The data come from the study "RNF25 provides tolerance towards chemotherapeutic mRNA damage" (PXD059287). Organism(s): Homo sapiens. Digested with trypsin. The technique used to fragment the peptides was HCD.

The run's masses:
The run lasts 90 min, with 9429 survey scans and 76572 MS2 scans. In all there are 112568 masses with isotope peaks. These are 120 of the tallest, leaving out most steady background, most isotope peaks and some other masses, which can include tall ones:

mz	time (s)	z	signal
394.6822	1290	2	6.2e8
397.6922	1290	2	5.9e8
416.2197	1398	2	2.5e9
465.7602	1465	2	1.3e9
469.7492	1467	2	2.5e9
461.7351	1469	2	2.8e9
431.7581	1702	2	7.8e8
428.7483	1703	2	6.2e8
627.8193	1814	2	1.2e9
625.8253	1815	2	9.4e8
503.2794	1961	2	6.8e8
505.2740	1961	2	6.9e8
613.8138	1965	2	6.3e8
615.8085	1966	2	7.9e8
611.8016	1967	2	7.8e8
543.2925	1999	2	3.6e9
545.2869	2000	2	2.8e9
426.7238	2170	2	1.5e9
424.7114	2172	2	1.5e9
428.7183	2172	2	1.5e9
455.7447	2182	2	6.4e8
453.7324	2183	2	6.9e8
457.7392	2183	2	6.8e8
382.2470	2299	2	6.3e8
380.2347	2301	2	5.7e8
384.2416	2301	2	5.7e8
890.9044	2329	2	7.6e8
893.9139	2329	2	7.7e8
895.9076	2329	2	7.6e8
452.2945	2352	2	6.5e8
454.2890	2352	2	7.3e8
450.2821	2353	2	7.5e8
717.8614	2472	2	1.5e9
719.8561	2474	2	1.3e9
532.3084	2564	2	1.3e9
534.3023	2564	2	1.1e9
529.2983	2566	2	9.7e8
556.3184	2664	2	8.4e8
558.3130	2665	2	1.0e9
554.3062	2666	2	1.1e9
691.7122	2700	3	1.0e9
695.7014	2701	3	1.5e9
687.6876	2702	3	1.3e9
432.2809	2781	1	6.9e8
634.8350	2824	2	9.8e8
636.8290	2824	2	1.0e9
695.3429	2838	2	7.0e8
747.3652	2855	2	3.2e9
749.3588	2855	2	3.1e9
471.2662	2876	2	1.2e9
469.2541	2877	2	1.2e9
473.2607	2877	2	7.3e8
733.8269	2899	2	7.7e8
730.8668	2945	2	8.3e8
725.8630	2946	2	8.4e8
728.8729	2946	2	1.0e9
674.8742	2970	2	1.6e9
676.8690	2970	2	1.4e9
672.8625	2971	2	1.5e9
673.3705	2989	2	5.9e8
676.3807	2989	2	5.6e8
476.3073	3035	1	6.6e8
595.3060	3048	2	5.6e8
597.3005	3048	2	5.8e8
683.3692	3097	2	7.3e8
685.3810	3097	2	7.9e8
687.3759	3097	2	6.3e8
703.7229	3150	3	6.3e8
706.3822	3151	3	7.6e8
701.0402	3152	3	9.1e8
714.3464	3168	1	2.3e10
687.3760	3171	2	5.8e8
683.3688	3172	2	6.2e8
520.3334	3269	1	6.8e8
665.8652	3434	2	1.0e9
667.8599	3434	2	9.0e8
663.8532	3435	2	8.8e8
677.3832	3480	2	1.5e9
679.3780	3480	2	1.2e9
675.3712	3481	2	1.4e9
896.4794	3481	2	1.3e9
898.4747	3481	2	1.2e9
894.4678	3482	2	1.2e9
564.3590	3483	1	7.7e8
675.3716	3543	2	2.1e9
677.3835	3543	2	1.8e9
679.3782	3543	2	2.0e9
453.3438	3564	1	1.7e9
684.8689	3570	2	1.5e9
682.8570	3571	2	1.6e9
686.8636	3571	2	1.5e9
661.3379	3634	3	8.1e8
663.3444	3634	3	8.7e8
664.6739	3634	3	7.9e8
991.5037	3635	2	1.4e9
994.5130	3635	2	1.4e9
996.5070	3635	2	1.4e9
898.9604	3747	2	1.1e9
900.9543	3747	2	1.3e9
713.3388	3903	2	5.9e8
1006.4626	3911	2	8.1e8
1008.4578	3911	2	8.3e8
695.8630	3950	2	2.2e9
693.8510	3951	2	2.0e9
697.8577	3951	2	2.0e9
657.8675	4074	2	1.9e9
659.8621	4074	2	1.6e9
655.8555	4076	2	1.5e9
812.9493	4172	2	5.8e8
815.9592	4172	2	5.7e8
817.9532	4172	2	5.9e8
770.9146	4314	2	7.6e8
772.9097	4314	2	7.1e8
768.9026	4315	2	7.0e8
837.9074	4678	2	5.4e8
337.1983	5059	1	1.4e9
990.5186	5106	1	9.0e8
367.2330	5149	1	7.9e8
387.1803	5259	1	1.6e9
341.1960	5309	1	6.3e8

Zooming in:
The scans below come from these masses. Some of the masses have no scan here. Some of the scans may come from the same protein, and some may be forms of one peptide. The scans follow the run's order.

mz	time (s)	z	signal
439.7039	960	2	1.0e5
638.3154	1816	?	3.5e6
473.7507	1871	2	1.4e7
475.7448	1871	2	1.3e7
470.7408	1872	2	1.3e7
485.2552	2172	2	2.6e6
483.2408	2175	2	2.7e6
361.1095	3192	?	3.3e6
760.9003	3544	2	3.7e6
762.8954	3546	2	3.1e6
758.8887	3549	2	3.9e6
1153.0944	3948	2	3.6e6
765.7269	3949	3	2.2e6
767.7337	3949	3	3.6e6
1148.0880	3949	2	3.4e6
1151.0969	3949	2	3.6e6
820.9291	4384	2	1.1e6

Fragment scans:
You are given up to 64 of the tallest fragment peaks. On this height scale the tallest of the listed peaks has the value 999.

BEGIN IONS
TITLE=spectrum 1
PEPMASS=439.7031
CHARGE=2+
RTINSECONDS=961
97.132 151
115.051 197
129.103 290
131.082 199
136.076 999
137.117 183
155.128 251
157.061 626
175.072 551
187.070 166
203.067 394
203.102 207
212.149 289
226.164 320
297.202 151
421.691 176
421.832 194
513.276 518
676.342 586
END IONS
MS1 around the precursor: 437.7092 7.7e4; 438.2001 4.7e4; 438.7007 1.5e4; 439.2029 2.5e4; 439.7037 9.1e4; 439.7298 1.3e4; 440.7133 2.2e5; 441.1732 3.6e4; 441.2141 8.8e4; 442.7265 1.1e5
Matches:
1. SDYSEAAK[+8.0142]	99%
Fragment annotation: 136.076 is Imm-Y, 137.117 is y(1)-H2O, 155.128 is y(1), 175.072 is a(2), 203.067 is b(2), 226.164 is y(2), 297.202 is y(3), 513.276 is y(5), 676.342 is y(6)

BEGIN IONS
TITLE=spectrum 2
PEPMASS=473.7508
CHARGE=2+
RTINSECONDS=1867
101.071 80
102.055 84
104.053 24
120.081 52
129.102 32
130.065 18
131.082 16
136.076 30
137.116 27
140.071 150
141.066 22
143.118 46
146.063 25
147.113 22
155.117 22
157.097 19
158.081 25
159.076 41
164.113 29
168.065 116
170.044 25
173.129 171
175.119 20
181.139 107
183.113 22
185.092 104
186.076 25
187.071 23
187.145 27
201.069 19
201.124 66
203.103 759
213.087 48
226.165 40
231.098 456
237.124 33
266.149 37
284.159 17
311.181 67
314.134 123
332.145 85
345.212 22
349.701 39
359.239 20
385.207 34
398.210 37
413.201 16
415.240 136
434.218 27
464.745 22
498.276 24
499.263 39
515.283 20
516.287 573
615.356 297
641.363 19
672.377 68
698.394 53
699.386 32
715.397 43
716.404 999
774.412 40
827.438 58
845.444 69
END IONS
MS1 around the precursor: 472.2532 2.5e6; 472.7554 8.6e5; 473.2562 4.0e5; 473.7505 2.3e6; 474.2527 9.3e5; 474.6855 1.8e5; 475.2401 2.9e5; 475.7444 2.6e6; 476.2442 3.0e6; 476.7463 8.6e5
Matches:
1. TETVTSFR[+6.0201]	99%
Fragment annotation: 102.055 is Imm-E, 120.081 is Imm-F, 164.113 is y(1)-NH3, 173.129 is int. TV-CO, 181.139 is y(1), 183.113 is int. TV-H2O, 201.124 is int. TV, 203.103 is a(2), 213.087 is b(2)-H2O, 231.098 is b(2), 311.181 is y(2)-NH3, 314.134 is b(3)-H2O, 332.145 is b(3), 349.701 is y(6)-H2O^2, 398.210 is y(3)-NH3, 413.201 is b(4)-H2O, 415.240 is y(3), 464.745 is prec-H2O^2, 498.276 is y(4)-H2O, 499.263 is y(4)-NH3, 516.287 is y(4), 615.356 is y(5), 698.394 is y(6)-H2O, 716.404 is y(6), 827.438 is y(7)-H2O, 845.444 is y(7)

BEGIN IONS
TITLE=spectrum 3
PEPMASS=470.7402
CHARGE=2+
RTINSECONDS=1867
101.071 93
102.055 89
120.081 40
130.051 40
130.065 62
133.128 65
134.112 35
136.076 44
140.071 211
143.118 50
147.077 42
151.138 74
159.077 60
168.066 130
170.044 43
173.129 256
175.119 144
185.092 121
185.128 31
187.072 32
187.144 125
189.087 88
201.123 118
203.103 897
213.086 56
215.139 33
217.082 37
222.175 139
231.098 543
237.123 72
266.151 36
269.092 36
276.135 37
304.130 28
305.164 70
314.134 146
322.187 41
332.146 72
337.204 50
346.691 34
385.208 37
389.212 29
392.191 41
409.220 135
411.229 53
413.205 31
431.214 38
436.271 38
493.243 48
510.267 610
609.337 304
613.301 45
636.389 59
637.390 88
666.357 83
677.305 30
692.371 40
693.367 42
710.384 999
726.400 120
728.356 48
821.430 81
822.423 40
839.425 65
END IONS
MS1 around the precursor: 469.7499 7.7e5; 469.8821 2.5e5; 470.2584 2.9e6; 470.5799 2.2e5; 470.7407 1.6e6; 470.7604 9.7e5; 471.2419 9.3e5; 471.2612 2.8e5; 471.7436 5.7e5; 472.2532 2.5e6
Relative to scan 2, the neutral mass is about 6.02 Da lighter. Shared peaks include scan 2's b(2) and b(3). Moved by the same mass: that scan's y(1) to 175.119, y(3) to 409.220, y(4) to 510.267, y(5) to 609.337, y(6) to 710.384.
Matches:
1. TETVTSFR	99%
Fragment annotation: 102.055 is Imm-E, 120.081 is Imm-F, 173.129 is int. TV-CO, 175.119 is y(1), 189.087 is int. TS, 201.123 is int. TV, 203.103 is a(2), 213.086 is b(2)-H2O, 231.098 is b(2), 305.164 is y(2)-NH3, 314.134 is b(3)-H2O, 322.187 is y(2), 332.146 is b(3), 346.691 is y(6)-H2O^2, 392.191 is y(3)-NH3, 409.220 is y(3), 413.205 is b(4)-H2O, 431.214 is b(4), 493.243 is y(4)-NH3, 510.267 is y(4), 609.337 is y(5), 692.371 is y(6)-H2O, 710.384 is y(6), 839.425 is y(7)

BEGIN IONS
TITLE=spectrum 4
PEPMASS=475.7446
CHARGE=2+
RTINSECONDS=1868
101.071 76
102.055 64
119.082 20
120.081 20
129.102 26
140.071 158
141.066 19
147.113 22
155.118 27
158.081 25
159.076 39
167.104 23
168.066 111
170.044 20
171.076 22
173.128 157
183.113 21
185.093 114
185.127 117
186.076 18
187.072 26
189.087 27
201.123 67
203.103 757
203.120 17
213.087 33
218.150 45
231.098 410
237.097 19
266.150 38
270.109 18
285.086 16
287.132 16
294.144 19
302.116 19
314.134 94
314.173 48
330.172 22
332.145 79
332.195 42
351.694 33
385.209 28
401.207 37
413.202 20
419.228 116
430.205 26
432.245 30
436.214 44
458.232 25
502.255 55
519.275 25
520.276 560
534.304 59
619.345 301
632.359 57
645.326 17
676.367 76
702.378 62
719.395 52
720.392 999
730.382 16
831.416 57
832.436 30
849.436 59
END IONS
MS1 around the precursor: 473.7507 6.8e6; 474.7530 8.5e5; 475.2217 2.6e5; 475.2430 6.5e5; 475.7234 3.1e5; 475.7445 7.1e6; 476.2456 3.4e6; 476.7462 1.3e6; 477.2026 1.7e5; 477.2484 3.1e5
Compared with scan 3, this peptide measures about 10.01 Da heavier. Recurring here: scan 3's b(2) and b(3). Moved by the same mass: that scan's y(1) to 185.127, y(2) to 332.195, y(3) to 419.228, y(4) to 520.276, y(5) to 619.345.
Matches:
1. TETVTSFR[+10.0083]	99%
Fragment annotation: 102.055 is Imm-E, 120.081 is Imm-F, 171.076 is int. TS-H2O, 173.128 is int. TV-CO, 183.113 is int. TV-H2O, 185.127 is y(1), 189.087 is int. TS, 201.123 is int. TV, 203.103 is a(2), 213.087 is b(2)-H2O, 231.098 is b(2), 314.134 is b(3)-H2O, 332.145 is b(3), 332.195 is y(2), 351.694 is y(6)-H2O^2, 413.202 is b(4)-H2O, 419.228 is y(3), 520.276 is y(4), 619.345 is y(5), 702.378 is y(6)-H2O, 720.392 is y(6), 831.416 is y(7)-H2O, 849.436 is y(7)

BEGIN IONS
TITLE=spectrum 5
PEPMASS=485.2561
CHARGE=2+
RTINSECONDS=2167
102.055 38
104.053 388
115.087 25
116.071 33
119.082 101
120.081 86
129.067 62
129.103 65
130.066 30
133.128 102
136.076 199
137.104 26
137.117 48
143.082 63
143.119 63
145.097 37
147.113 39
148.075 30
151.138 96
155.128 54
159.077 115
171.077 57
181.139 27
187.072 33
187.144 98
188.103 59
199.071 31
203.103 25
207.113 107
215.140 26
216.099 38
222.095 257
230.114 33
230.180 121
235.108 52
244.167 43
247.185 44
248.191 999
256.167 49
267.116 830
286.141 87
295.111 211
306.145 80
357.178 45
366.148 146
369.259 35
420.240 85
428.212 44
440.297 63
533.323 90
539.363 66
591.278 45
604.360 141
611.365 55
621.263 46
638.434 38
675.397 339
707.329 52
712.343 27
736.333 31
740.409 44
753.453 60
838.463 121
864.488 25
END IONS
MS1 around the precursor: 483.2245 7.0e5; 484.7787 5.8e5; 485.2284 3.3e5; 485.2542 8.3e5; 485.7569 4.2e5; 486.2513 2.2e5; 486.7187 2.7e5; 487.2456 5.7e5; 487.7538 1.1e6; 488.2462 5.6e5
Matches:
1. MYAALGDPK[+4.0251]	99%
Fragment annotation: 104.053 is Imm-M, 115.087 is int. AA-CO, 133.128 is y(1)-H2O, 136.076 is Imm-Y, 143.082 is int. AA, 151.138 is y(1), 207.113 is int. YA-CO, 230.180 is y(2)-H2O, 235.108 is int. YA, 248.191 is y(2), 256.167 is int. AAL, 267.116 is a(2), 286.141 is int. LGD, 295.111 is b(2), 306.145 is int. YAA, 357.178 is int. ALGD, 366.148 is b(3), 420.240 is y(4), 533.323 is y(5), 604.360 is y(6), 675.397 is y(7), 838.463 is y(8)

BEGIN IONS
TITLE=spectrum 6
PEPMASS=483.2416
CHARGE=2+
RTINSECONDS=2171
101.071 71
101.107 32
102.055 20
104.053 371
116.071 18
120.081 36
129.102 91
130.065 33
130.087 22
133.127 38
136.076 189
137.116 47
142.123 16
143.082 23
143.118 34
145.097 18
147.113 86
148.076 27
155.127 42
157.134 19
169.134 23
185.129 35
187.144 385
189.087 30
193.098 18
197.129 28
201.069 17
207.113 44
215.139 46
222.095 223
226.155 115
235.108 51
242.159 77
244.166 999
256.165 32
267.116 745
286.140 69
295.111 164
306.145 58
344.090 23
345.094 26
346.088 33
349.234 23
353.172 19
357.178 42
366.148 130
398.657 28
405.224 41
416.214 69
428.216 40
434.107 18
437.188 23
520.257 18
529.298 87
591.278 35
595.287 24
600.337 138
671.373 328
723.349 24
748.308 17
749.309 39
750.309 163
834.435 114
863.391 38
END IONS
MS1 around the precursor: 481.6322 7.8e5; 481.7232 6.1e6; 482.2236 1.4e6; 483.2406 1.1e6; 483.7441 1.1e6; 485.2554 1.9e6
Compared with scan 5, this peptide measures about 4.03 Da lighter. Recurring here: that scan's b(2) and b(3). Shifted by that mass: that scan's y(1) to 147.113, y(2) to 244.166, y(4) to 416.214, y(5) to 529.298, y(6) to 600.337.
Matches:
1. MYAALGDPK	99%
Fragment annotation: 101.107 is Imm-K, 104.053 is Imm-M, 129.102 is y(1)-H2O, 130.087 is y(1)-NH3, 136.076 is Imm-Y, 143.082 is int. AA, 147.113 is y(1), 157.134 is int. AL-CO, 185.129 is int. AL, 207.113 is int. YA-CO, 226.155 is y(2)-H2O, 235.108 is int. YA, 244.166 is y(2), 256.165 is int. AAL, 267.116 is a(2), 286.140 is int. LGD, 295.111 is b(2), 306.145 is int. YAA, 357.178 is int. ALGD, 366.148 is b(3), 416.214 is y(4), 437.188 is b(4), 529.298 is y(5), 600.337 is y(6), 671.373 is y(7), 834.435 is y(8)

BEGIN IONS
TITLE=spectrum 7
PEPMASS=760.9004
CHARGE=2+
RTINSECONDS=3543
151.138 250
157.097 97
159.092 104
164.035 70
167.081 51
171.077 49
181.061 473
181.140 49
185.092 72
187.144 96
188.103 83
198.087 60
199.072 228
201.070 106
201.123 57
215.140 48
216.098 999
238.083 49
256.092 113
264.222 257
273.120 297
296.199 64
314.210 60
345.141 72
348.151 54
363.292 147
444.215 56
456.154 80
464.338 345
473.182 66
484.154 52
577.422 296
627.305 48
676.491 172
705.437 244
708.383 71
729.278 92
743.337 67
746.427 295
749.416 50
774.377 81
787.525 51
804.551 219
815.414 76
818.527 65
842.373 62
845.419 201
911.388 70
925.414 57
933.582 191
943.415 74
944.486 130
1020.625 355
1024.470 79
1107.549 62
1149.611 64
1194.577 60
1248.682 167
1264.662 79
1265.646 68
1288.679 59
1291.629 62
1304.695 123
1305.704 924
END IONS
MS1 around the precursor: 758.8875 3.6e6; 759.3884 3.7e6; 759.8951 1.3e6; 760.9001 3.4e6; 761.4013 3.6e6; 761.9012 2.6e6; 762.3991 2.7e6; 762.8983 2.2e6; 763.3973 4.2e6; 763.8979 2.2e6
Matches:
1. SQGC[+125.0477]SEQVLTVLK[+4.0251]	90%
Fragment annotation: 151.138 is y(1), 187.144 is int. LT-CO, 188.103 is a(2), 198.087 is b(2)-H2O, 199.072 is b(2)-NH3, 201.123 is int. TV, 215.140 is int. LT, 216.098 is b(2), 256.092 is b(3)-NH3, 264.222 is y(2), 273.120 is b(3), 296.199 is int. VLT-H2O, 314.210 is int. VLT, 345.141 is int. SEQ, 363.292 is y(3), 464.338 is y(4), 484.154 is b(4)-NH3, 577.422 is y(5), 676.491 is y(6), 708.383 is y(12)-H2O^2, 787.525 is y(7)-NH3, 804.551 is y(7), 1020.625 is y(9), 1248.682 is y(10), 1288.679 is y(11)-NH3, 1305.704 is y(11)

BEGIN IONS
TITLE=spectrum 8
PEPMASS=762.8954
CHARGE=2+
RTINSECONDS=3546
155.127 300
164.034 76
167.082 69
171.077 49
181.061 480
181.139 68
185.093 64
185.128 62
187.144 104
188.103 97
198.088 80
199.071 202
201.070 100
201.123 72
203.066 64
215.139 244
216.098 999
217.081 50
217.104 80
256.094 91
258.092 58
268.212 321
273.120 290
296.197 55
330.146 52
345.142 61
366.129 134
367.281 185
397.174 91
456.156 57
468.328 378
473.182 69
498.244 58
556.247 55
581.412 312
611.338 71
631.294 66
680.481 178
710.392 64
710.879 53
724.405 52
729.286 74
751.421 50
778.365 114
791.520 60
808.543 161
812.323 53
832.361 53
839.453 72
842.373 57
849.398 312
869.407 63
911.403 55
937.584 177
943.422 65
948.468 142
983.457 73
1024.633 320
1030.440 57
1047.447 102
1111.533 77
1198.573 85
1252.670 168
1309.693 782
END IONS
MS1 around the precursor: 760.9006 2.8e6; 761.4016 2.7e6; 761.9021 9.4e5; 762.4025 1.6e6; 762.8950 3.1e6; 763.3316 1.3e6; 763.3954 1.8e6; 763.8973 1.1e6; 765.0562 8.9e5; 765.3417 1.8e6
Against scan 7, this peptide measures about 3.99 Da heavier. The peaks in common include scan 7's b(2) and b(3). Moved by the same mass: scan 7's y(1) to 155.127, y(2) to 268.212, y(3) to 367.281, y(4) to 468.328, y(5) to 581.412.
Matches:
1. SQGC[+125.0477]SEQVLTVLK[+8.0142]	90%
Fragment annotation: 155.127 is y(1), 187.144 is int. LT-CO, 188.103 is a(2), 198.088 is b(2)-H2O, 199.071 is b(2)-NH3, 201.123 is int. TV, 215.139 is int. LT, 216.098 is b(2), 217.081 is int. SE, 256.094 is b(3)-NH3, 268.212 is y(2), 273.120 is b(3), 345.142 is int. SEQ, 367.281 is y(3), 468.328 is y(4), 581.412 is y(5), 680.481 is y(6), 791.520 is y(7)-NH3, 808.543 is y(7), 937.584 is y(8), 1252.670 is y(10), 1309.693 is y(11)

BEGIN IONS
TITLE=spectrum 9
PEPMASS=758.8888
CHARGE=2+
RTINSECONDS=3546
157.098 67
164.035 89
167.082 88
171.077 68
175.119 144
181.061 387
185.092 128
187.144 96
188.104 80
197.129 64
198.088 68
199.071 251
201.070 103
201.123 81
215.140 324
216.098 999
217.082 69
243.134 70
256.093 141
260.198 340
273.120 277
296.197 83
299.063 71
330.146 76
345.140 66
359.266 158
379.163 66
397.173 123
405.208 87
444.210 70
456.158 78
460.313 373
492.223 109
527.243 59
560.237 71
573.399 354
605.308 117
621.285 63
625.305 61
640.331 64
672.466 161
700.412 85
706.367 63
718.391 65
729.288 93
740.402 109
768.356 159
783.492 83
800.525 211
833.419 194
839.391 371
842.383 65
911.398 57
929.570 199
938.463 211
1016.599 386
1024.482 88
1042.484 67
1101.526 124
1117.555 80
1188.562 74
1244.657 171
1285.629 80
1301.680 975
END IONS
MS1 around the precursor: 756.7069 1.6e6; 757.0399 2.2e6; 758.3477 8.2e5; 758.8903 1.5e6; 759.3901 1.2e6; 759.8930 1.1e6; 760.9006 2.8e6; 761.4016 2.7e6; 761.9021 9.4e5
Compared with scan 7, the neutral mass is about 4.02 Da lighter. Recurring here: scan 7's b(2) and b(3). Moved by the same mass: that scan's y(2) to 260.198, y(3) to 359.266, y(4) to 460.313, y(5) to 573.399, y(6) to 672.466.
Matches:
1. SQGC[+125.0477]SEQVLTVLK	90%
Fragment annotation: 187.144 is int. LT-CO, 188.104 is a(2), 197.129 is int. LT-H2O, 198.088 is b(2)-H2O, 199.071 is b(2)-NH3, 201.123 is int. TV, 215.140 is int. LT, 216.098 is b(2), 217.082 is int. SE, 256.093 is b(3)-NH3, 260.198 is y(2), 273.120 is b(3), 345.140 is int. SEQ, 359.266 is y(3), 444.210 is int. SEQV, 460.313 is y(4), 573.399 is y(5), 672.466 is y(6), 706.367 is y(12)-H2O^2, 783.492 is y(7)-NH3, 800.525 is y(7), 929.570 is y(8), 1016.599 is y(9), 1244.657 is y(10), 1301.680 is y(11)

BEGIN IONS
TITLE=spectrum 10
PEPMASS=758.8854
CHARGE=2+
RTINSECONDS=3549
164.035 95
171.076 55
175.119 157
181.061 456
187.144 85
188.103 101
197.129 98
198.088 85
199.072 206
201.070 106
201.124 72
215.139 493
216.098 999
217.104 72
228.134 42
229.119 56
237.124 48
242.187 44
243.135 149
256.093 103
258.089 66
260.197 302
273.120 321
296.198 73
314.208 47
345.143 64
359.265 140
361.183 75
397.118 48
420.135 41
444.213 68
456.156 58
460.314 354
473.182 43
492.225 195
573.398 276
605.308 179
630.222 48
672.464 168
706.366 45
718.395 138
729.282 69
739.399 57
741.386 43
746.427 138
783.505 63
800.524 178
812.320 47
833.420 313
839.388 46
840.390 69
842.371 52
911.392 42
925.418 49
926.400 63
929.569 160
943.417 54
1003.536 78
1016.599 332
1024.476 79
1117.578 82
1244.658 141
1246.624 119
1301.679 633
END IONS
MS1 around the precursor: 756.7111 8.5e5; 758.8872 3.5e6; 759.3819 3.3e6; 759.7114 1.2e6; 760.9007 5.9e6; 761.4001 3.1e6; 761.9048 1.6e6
The same precursor as scan 9 and at about the same time. Recurring here: scan 9's y(4), y(5), y(6), y(7), y(8), y(9), y(10) and y(11).
Matches:
1. SQGC[+125.0477]SEQVLTVLK	90%
Fragment annotation: 187.144 is int. LT-CO, 188.103 is a(2), 197.129 is int. LT-H2O, 198.088 is b(2)-H2O, 199.072 is b(2)-NH3, 201.124 is int. TV, 215.139 is int. LT, 216.098 is b(2), 228.134 is int. QV, 242.187 is y(2)-H2O, 256.093 is b(3)-NH3, 260.197 is y(2), 273.120 is b(3), 296.198 is int. VLT-H2O, 314.208 is int. VLT, 345.143 is int. SEQ, 359.265 is y(3), 460.314 is y(4), 573.398 is y(5), 672.464 is y(6), 706.366 is y(12)-H2O^2, 783.505 is y(7)-NH3, 800.524 is y(7), 929.569 is y(8), 1016.599 is y(9), 1244.658 is y(10), 1301.679 is y(11)

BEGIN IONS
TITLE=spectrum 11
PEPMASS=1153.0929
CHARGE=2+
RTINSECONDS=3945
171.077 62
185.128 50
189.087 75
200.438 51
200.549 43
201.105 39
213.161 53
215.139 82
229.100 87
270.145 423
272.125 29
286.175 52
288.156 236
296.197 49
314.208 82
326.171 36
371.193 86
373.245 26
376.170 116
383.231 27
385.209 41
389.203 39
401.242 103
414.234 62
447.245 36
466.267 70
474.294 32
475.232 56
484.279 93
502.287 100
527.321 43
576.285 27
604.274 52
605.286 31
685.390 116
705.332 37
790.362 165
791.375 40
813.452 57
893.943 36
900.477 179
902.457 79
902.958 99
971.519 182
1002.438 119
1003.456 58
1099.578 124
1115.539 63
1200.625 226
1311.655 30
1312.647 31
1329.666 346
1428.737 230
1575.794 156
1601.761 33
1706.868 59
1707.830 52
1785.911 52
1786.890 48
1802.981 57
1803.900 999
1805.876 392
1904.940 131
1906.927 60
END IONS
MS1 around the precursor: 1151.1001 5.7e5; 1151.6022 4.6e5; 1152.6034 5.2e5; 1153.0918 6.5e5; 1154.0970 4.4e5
Matches:
1. STVLTPMFVETQASQGTLQTR[+10.0083]	99%
Fragment annotation: 171.077 is b(2)-H2O, 185.128 is y(1), 189.087 is b(2), 201.105 is int. PM-CO, 213.161 is int. VL, 215.139 is int. LT, 229.100 is int. PM, 270.145 is b(3)-H2O, 286.175 is y(2), 288.156 is b(3), 296.197 is int. TVL-H2O, 314.208 is int. TVL, 373.245 is a(4), 376.170 is int. PMF, 383.231 is b(4)-H2O, 401.242 is b(4), 414.234 is y(3), 474.294 is a(5), 484.279 is b(5)-H2O, 502.287 is b(5), 527.321 is y(4), 685.390 is y(6), 705.332 is int. PMFVET, 813.452 is y(7), 893.943 is y(16)-NH3^2, 900.477 is y(8), 902.457 is y(16)^2, 902.958 is y(16)^2 iso1, 971.519 is y(9), 1099.578 is y(10), 1200.625 is y(11), 1311.655 is y(12)-H2O, 1312.647 is y(12)-NH3, 1329.666 is y(12), 1428.737 is y(13), 1575.794 is y(14), 1706.868 is y(15), 1785.911 is y(16)-H2O, 1786.890 is y(16)-NH3, 1803.900 is y(16), 1904.940 is y(17)

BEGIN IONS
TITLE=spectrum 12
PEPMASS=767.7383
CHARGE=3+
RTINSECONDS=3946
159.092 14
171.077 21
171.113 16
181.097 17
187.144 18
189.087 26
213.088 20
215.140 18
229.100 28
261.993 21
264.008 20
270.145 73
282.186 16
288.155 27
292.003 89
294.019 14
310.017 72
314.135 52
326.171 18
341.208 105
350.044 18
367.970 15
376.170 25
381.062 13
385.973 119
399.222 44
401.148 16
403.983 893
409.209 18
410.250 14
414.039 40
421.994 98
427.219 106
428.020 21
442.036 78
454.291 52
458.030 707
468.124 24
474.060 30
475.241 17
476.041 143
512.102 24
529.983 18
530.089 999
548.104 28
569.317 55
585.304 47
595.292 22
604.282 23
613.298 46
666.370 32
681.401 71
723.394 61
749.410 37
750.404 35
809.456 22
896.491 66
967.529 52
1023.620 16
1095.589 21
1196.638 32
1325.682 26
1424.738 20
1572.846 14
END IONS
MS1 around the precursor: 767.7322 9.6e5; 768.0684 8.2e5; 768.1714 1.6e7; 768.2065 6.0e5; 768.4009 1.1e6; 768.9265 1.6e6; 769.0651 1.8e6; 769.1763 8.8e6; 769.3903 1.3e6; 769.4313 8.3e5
Against scan 11, the neutral mass is about 3.98 Da lighter. Shared peaks include that scan's b(2) and b(3). Moved by the same mass: that scan's y(3) to 410.250, y(6) to 681.401, y(7) to 809.456, y(8) to 896.491, y(9) to 967.529.
Matches:
1. STVLTPMFVETQASQGTLQTR[+6.0201]	90%
Fragment annotation: 171.077 is b(2)-H2O, 189.087 is b(2), 270.145 is b(3)-H2O, 282.186 is y(2), 288.155 is b(3), 341.208 is y(6)^2, 410.250 is y(3), 681.401 is y(6), 809.456 is y(7), 896.491 is y(8), 967.529 is y(9), 1095.589 is y(10), 1196.638 is y(11), 1325.682 is y(12), 1424.738 is y(13)

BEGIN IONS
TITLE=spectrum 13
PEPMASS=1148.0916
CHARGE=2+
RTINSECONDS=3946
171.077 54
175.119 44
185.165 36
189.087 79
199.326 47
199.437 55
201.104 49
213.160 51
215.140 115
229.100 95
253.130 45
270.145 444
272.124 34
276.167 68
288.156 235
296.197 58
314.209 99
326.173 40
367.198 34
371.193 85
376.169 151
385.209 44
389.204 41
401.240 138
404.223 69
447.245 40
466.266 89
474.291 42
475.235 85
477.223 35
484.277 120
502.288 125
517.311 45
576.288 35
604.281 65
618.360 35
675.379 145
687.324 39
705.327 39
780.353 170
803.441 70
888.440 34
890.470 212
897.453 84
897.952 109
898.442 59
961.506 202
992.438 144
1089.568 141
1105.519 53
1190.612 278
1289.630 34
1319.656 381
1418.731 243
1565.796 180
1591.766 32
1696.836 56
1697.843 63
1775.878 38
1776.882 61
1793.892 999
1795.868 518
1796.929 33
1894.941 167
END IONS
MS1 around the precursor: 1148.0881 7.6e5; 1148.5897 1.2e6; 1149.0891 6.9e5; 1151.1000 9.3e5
Relative to scan 12, this peptide measures about 6.02 Da lighter. Shared peaks include scan 12's b(2) and b(3). Moved by the same mass: scan 12's y(2) to 276.167, y(3) to 404.223, y(6) to 675.379, y(7) to 803.441, y(8) to 890.470.
Matches:
1. STVLTPMFVETQASQGTLQTR	99%
Fragment annotation: 171.077 is b(2)-H2O, 175.119 is y(1), 185.165 is int. VL-CO, 189.087 is b(2), 201.104 is int. PM-CO, 213.160 is int. VL, 215.140 is int. LT, 229.100 is int. PM, 270.145 is b(3)-H2O, 276.167 is y(2), 288.156 is b(3), 296.197 is int. TVL-H2O, 314.209 is int. TVL, 376.169 is int. PMF, 401.240 is b(4), 404.223 is y(3), 474.291 is a(5), 475.235 is int. PMFV, 484.277 is b(5)-H2O, 502.288 is b(5), 517.311 is y(4), 604.281 is int. PMFVE, 618.360 is y(5), 675.379 is y(6), 705.327 is int. PMFVET, 803.441 is y(7), 888.440 is y(16)-H2O^2, 890.470 is y(8), 897.453 is y(16)^2, 897.952 is y(16)^2 iso1, 961.506 is y(9), 1089.568 is y(10), 1190.612 is y(11), 1319.656 is y(12), 1418.731 is y(13), 1565.796 is y(14), 1696.836 is y(15), 1697.843 is y(15) iso1, 1775.878 is y(16)-H2O, 1776.882 is y(16)-H2O iso1, 1793.892 is y(16), 1894.941 is y(17)

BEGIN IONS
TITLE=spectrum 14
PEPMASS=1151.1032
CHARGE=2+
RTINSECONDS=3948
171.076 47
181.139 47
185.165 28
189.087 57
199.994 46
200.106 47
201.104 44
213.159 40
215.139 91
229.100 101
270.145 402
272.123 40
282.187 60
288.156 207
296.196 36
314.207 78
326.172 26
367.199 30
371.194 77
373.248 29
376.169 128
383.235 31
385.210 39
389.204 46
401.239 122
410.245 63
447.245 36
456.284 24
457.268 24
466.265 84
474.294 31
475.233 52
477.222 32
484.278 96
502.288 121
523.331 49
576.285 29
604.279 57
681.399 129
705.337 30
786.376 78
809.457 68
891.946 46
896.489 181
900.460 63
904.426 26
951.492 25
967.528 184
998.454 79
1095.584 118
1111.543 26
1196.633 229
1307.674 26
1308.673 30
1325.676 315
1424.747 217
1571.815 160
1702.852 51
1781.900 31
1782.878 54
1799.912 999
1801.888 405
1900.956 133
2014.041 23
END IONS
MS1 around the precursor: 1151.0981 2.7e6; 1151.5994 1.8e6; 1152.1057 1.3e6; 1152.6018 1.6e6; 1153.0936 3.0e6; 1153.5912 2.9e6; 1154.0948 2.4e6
Same neutral mass as scan 12, at another charge and at about the same time. Recurring here: that scan's y(6), y(7), y(8), y(9), y(10), y(11), y(12) and y(13).
Matches:
1. STVLTPMFVETQASQGTLQTR[+6.0201]	99%
Fragment annotation: 171.076 is b(2)-H2O, 181.139 is y(1), 185.165 is int. VL-CO, 189.087 is b(2), 201.104 is int. PM-CO, 213.159 is int. VL, 215.139 is int. LT, 229.100 is int. PM, 270.145 is b(3)-H2O, 282.187 is y(2), 288.156 is b(3), 296.196 is int. TVL-H2O, 314.207 is int. TVL, 376.169 is int. PMF, 401.239 is b(4), 410.245 is y(3), 474.294 is a(5), 484.278 is b(5)-H2O, 502.288 is b(5), 523.331 is y(4), 604.279 is int. PMFVE, 681.399 is y(6), 809.457 is y(7), 891.946 is y(16)-NH3^2, 896.489 is y(8), 900.460 is y(16)^2, 967.528 is y(9), 1095.584 is y(10), 1196.633 is y(11), 1307.674 is y(12)-H2O, 1308.673 is y(12)-H2O iso1, 1325.676 is y(12), 1424.747 is y(13), 1571.815 is y(14), 1702.852 is y(15), 1781.900 is y(16)-H2O, 1782.878 is y(16)-NH3, 1799.912 is y(16), 1900.956 is y(17), 2014.041 is y(18)

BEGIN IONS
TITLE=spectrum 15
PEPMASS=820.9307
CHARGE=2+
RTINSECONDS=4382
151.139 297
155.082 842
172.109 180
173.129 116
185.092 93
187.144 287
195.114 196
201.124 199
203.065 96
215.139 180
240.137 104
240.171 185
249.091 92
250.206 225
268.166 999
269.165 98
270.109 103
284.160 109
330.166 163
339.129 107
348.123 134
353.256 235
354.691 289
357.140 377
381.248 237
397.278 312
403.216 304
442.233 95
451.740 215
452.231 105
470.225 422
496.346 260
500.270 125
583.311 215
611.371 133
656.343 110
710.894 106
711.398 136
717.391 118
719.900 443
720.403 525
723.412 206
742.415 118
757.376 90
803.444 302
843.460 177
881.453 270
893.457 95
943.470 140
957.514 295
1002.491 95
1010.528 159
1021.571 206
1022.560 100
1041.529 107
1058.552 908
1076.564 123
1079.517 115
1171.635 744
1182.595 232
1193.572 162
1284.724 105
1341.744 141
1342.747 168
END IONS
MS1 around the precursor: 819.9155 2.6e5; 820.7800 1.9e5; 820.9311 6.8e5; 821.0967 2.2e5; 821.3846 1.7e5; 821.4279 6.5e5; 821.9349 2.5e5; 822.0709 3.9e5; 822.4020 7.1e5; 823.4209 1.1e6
Matches:
1. SDPGLLTNTMDVFVK[+4.0251]	99%
Fragment annotation: 151.139 is y(1), 155.082 is int. PG, 187.144 is int. LT-CO, 203.065 is b(2), 215.139 is int. LT, 250.206 is y(2), 268.166 is int. PGL, 270.109 is int. DPG, 339.129 is b(4)-H2O, 348.123 is int. TMD, 357.140 is b(4), 381.248 is int. PGLL, 397.278 is y(3), 442.233 is a(5), 470.225 is b(5), 496.346 is y(4), 583.311 is b(6), 611.371 is y(5), 710.894 is y(13)-H2O^2, 711.398 is y(13)-NH3^2, 719.900 is y(13)^2, 720.403 is y(13)^2 iso1, 742.415 is y(6), 843.460 is y(7), 957.514 is y(8), 1041.529 is y(9)-NH3, 1058.552 is y(9), 1171.635 is y(10), 1284.724 is y(11), 1341.744 is y(12), 1342.747 is y(12) iso1

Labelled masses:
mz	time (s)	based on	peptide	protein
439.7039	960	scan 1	SDYSEAAK[+8.0142]	PRKDC
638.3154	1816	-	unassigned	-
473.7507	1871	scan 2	TETVTSFR[+6.0201]	PRKDC
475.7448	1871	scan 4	TETVTSFR[+10.0083]	PRKDC
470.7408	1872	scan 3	TETVTSFR	PRKDC
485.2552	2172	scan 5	MYAALGDPK[+4.0251]	PRKDC
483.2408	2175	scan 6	MYAALGDPK	PRKDC
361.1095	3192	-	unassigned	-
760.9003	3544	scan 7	SQGC[+125.0477]SEQVLTVLK[+4.0251]	PRKDC
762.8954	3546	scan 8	SQGC[+125.0477]SEQVLTVLK[+8.0142]	PRKDC
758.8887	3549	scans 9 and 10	SQGC[+125.0477]SEQVLTVLK	PRKDC
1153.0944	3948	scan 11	STVLTPMFVETQASQGTLQTR[+10.0083]	PRKDC
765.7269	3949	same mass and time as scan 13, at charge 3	STVLTPMFVETQASQGTLQTR	PRKDC
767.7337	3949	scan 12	STVLTPMFVETQASQGTLQTR[+6.0201]	PRKDC
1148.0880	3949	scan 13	STVLTPMFVETQASQGTLQTR	PRKDC
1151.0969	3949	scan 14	STVLTPMFVETQASQGTLQTR[+6.0201]	PRKDC
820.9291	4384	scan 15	SDPGLLTNTMDVFVK[+4.0251]	PRKDC

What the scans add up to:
- Scans 1, 2, 3, 4, 5, 6, 7, 8, 9, 10, 11, 12, 13, 14 and 15: 6 peptides of DNA-dependent protein kinase catalytic subunit (PRKDC, P78527). These scans cover residues 2599-2619, 2963-2970, 3290-3302, 3613-3621, 3865-3872 and 3993-4007 of its 4128 residues.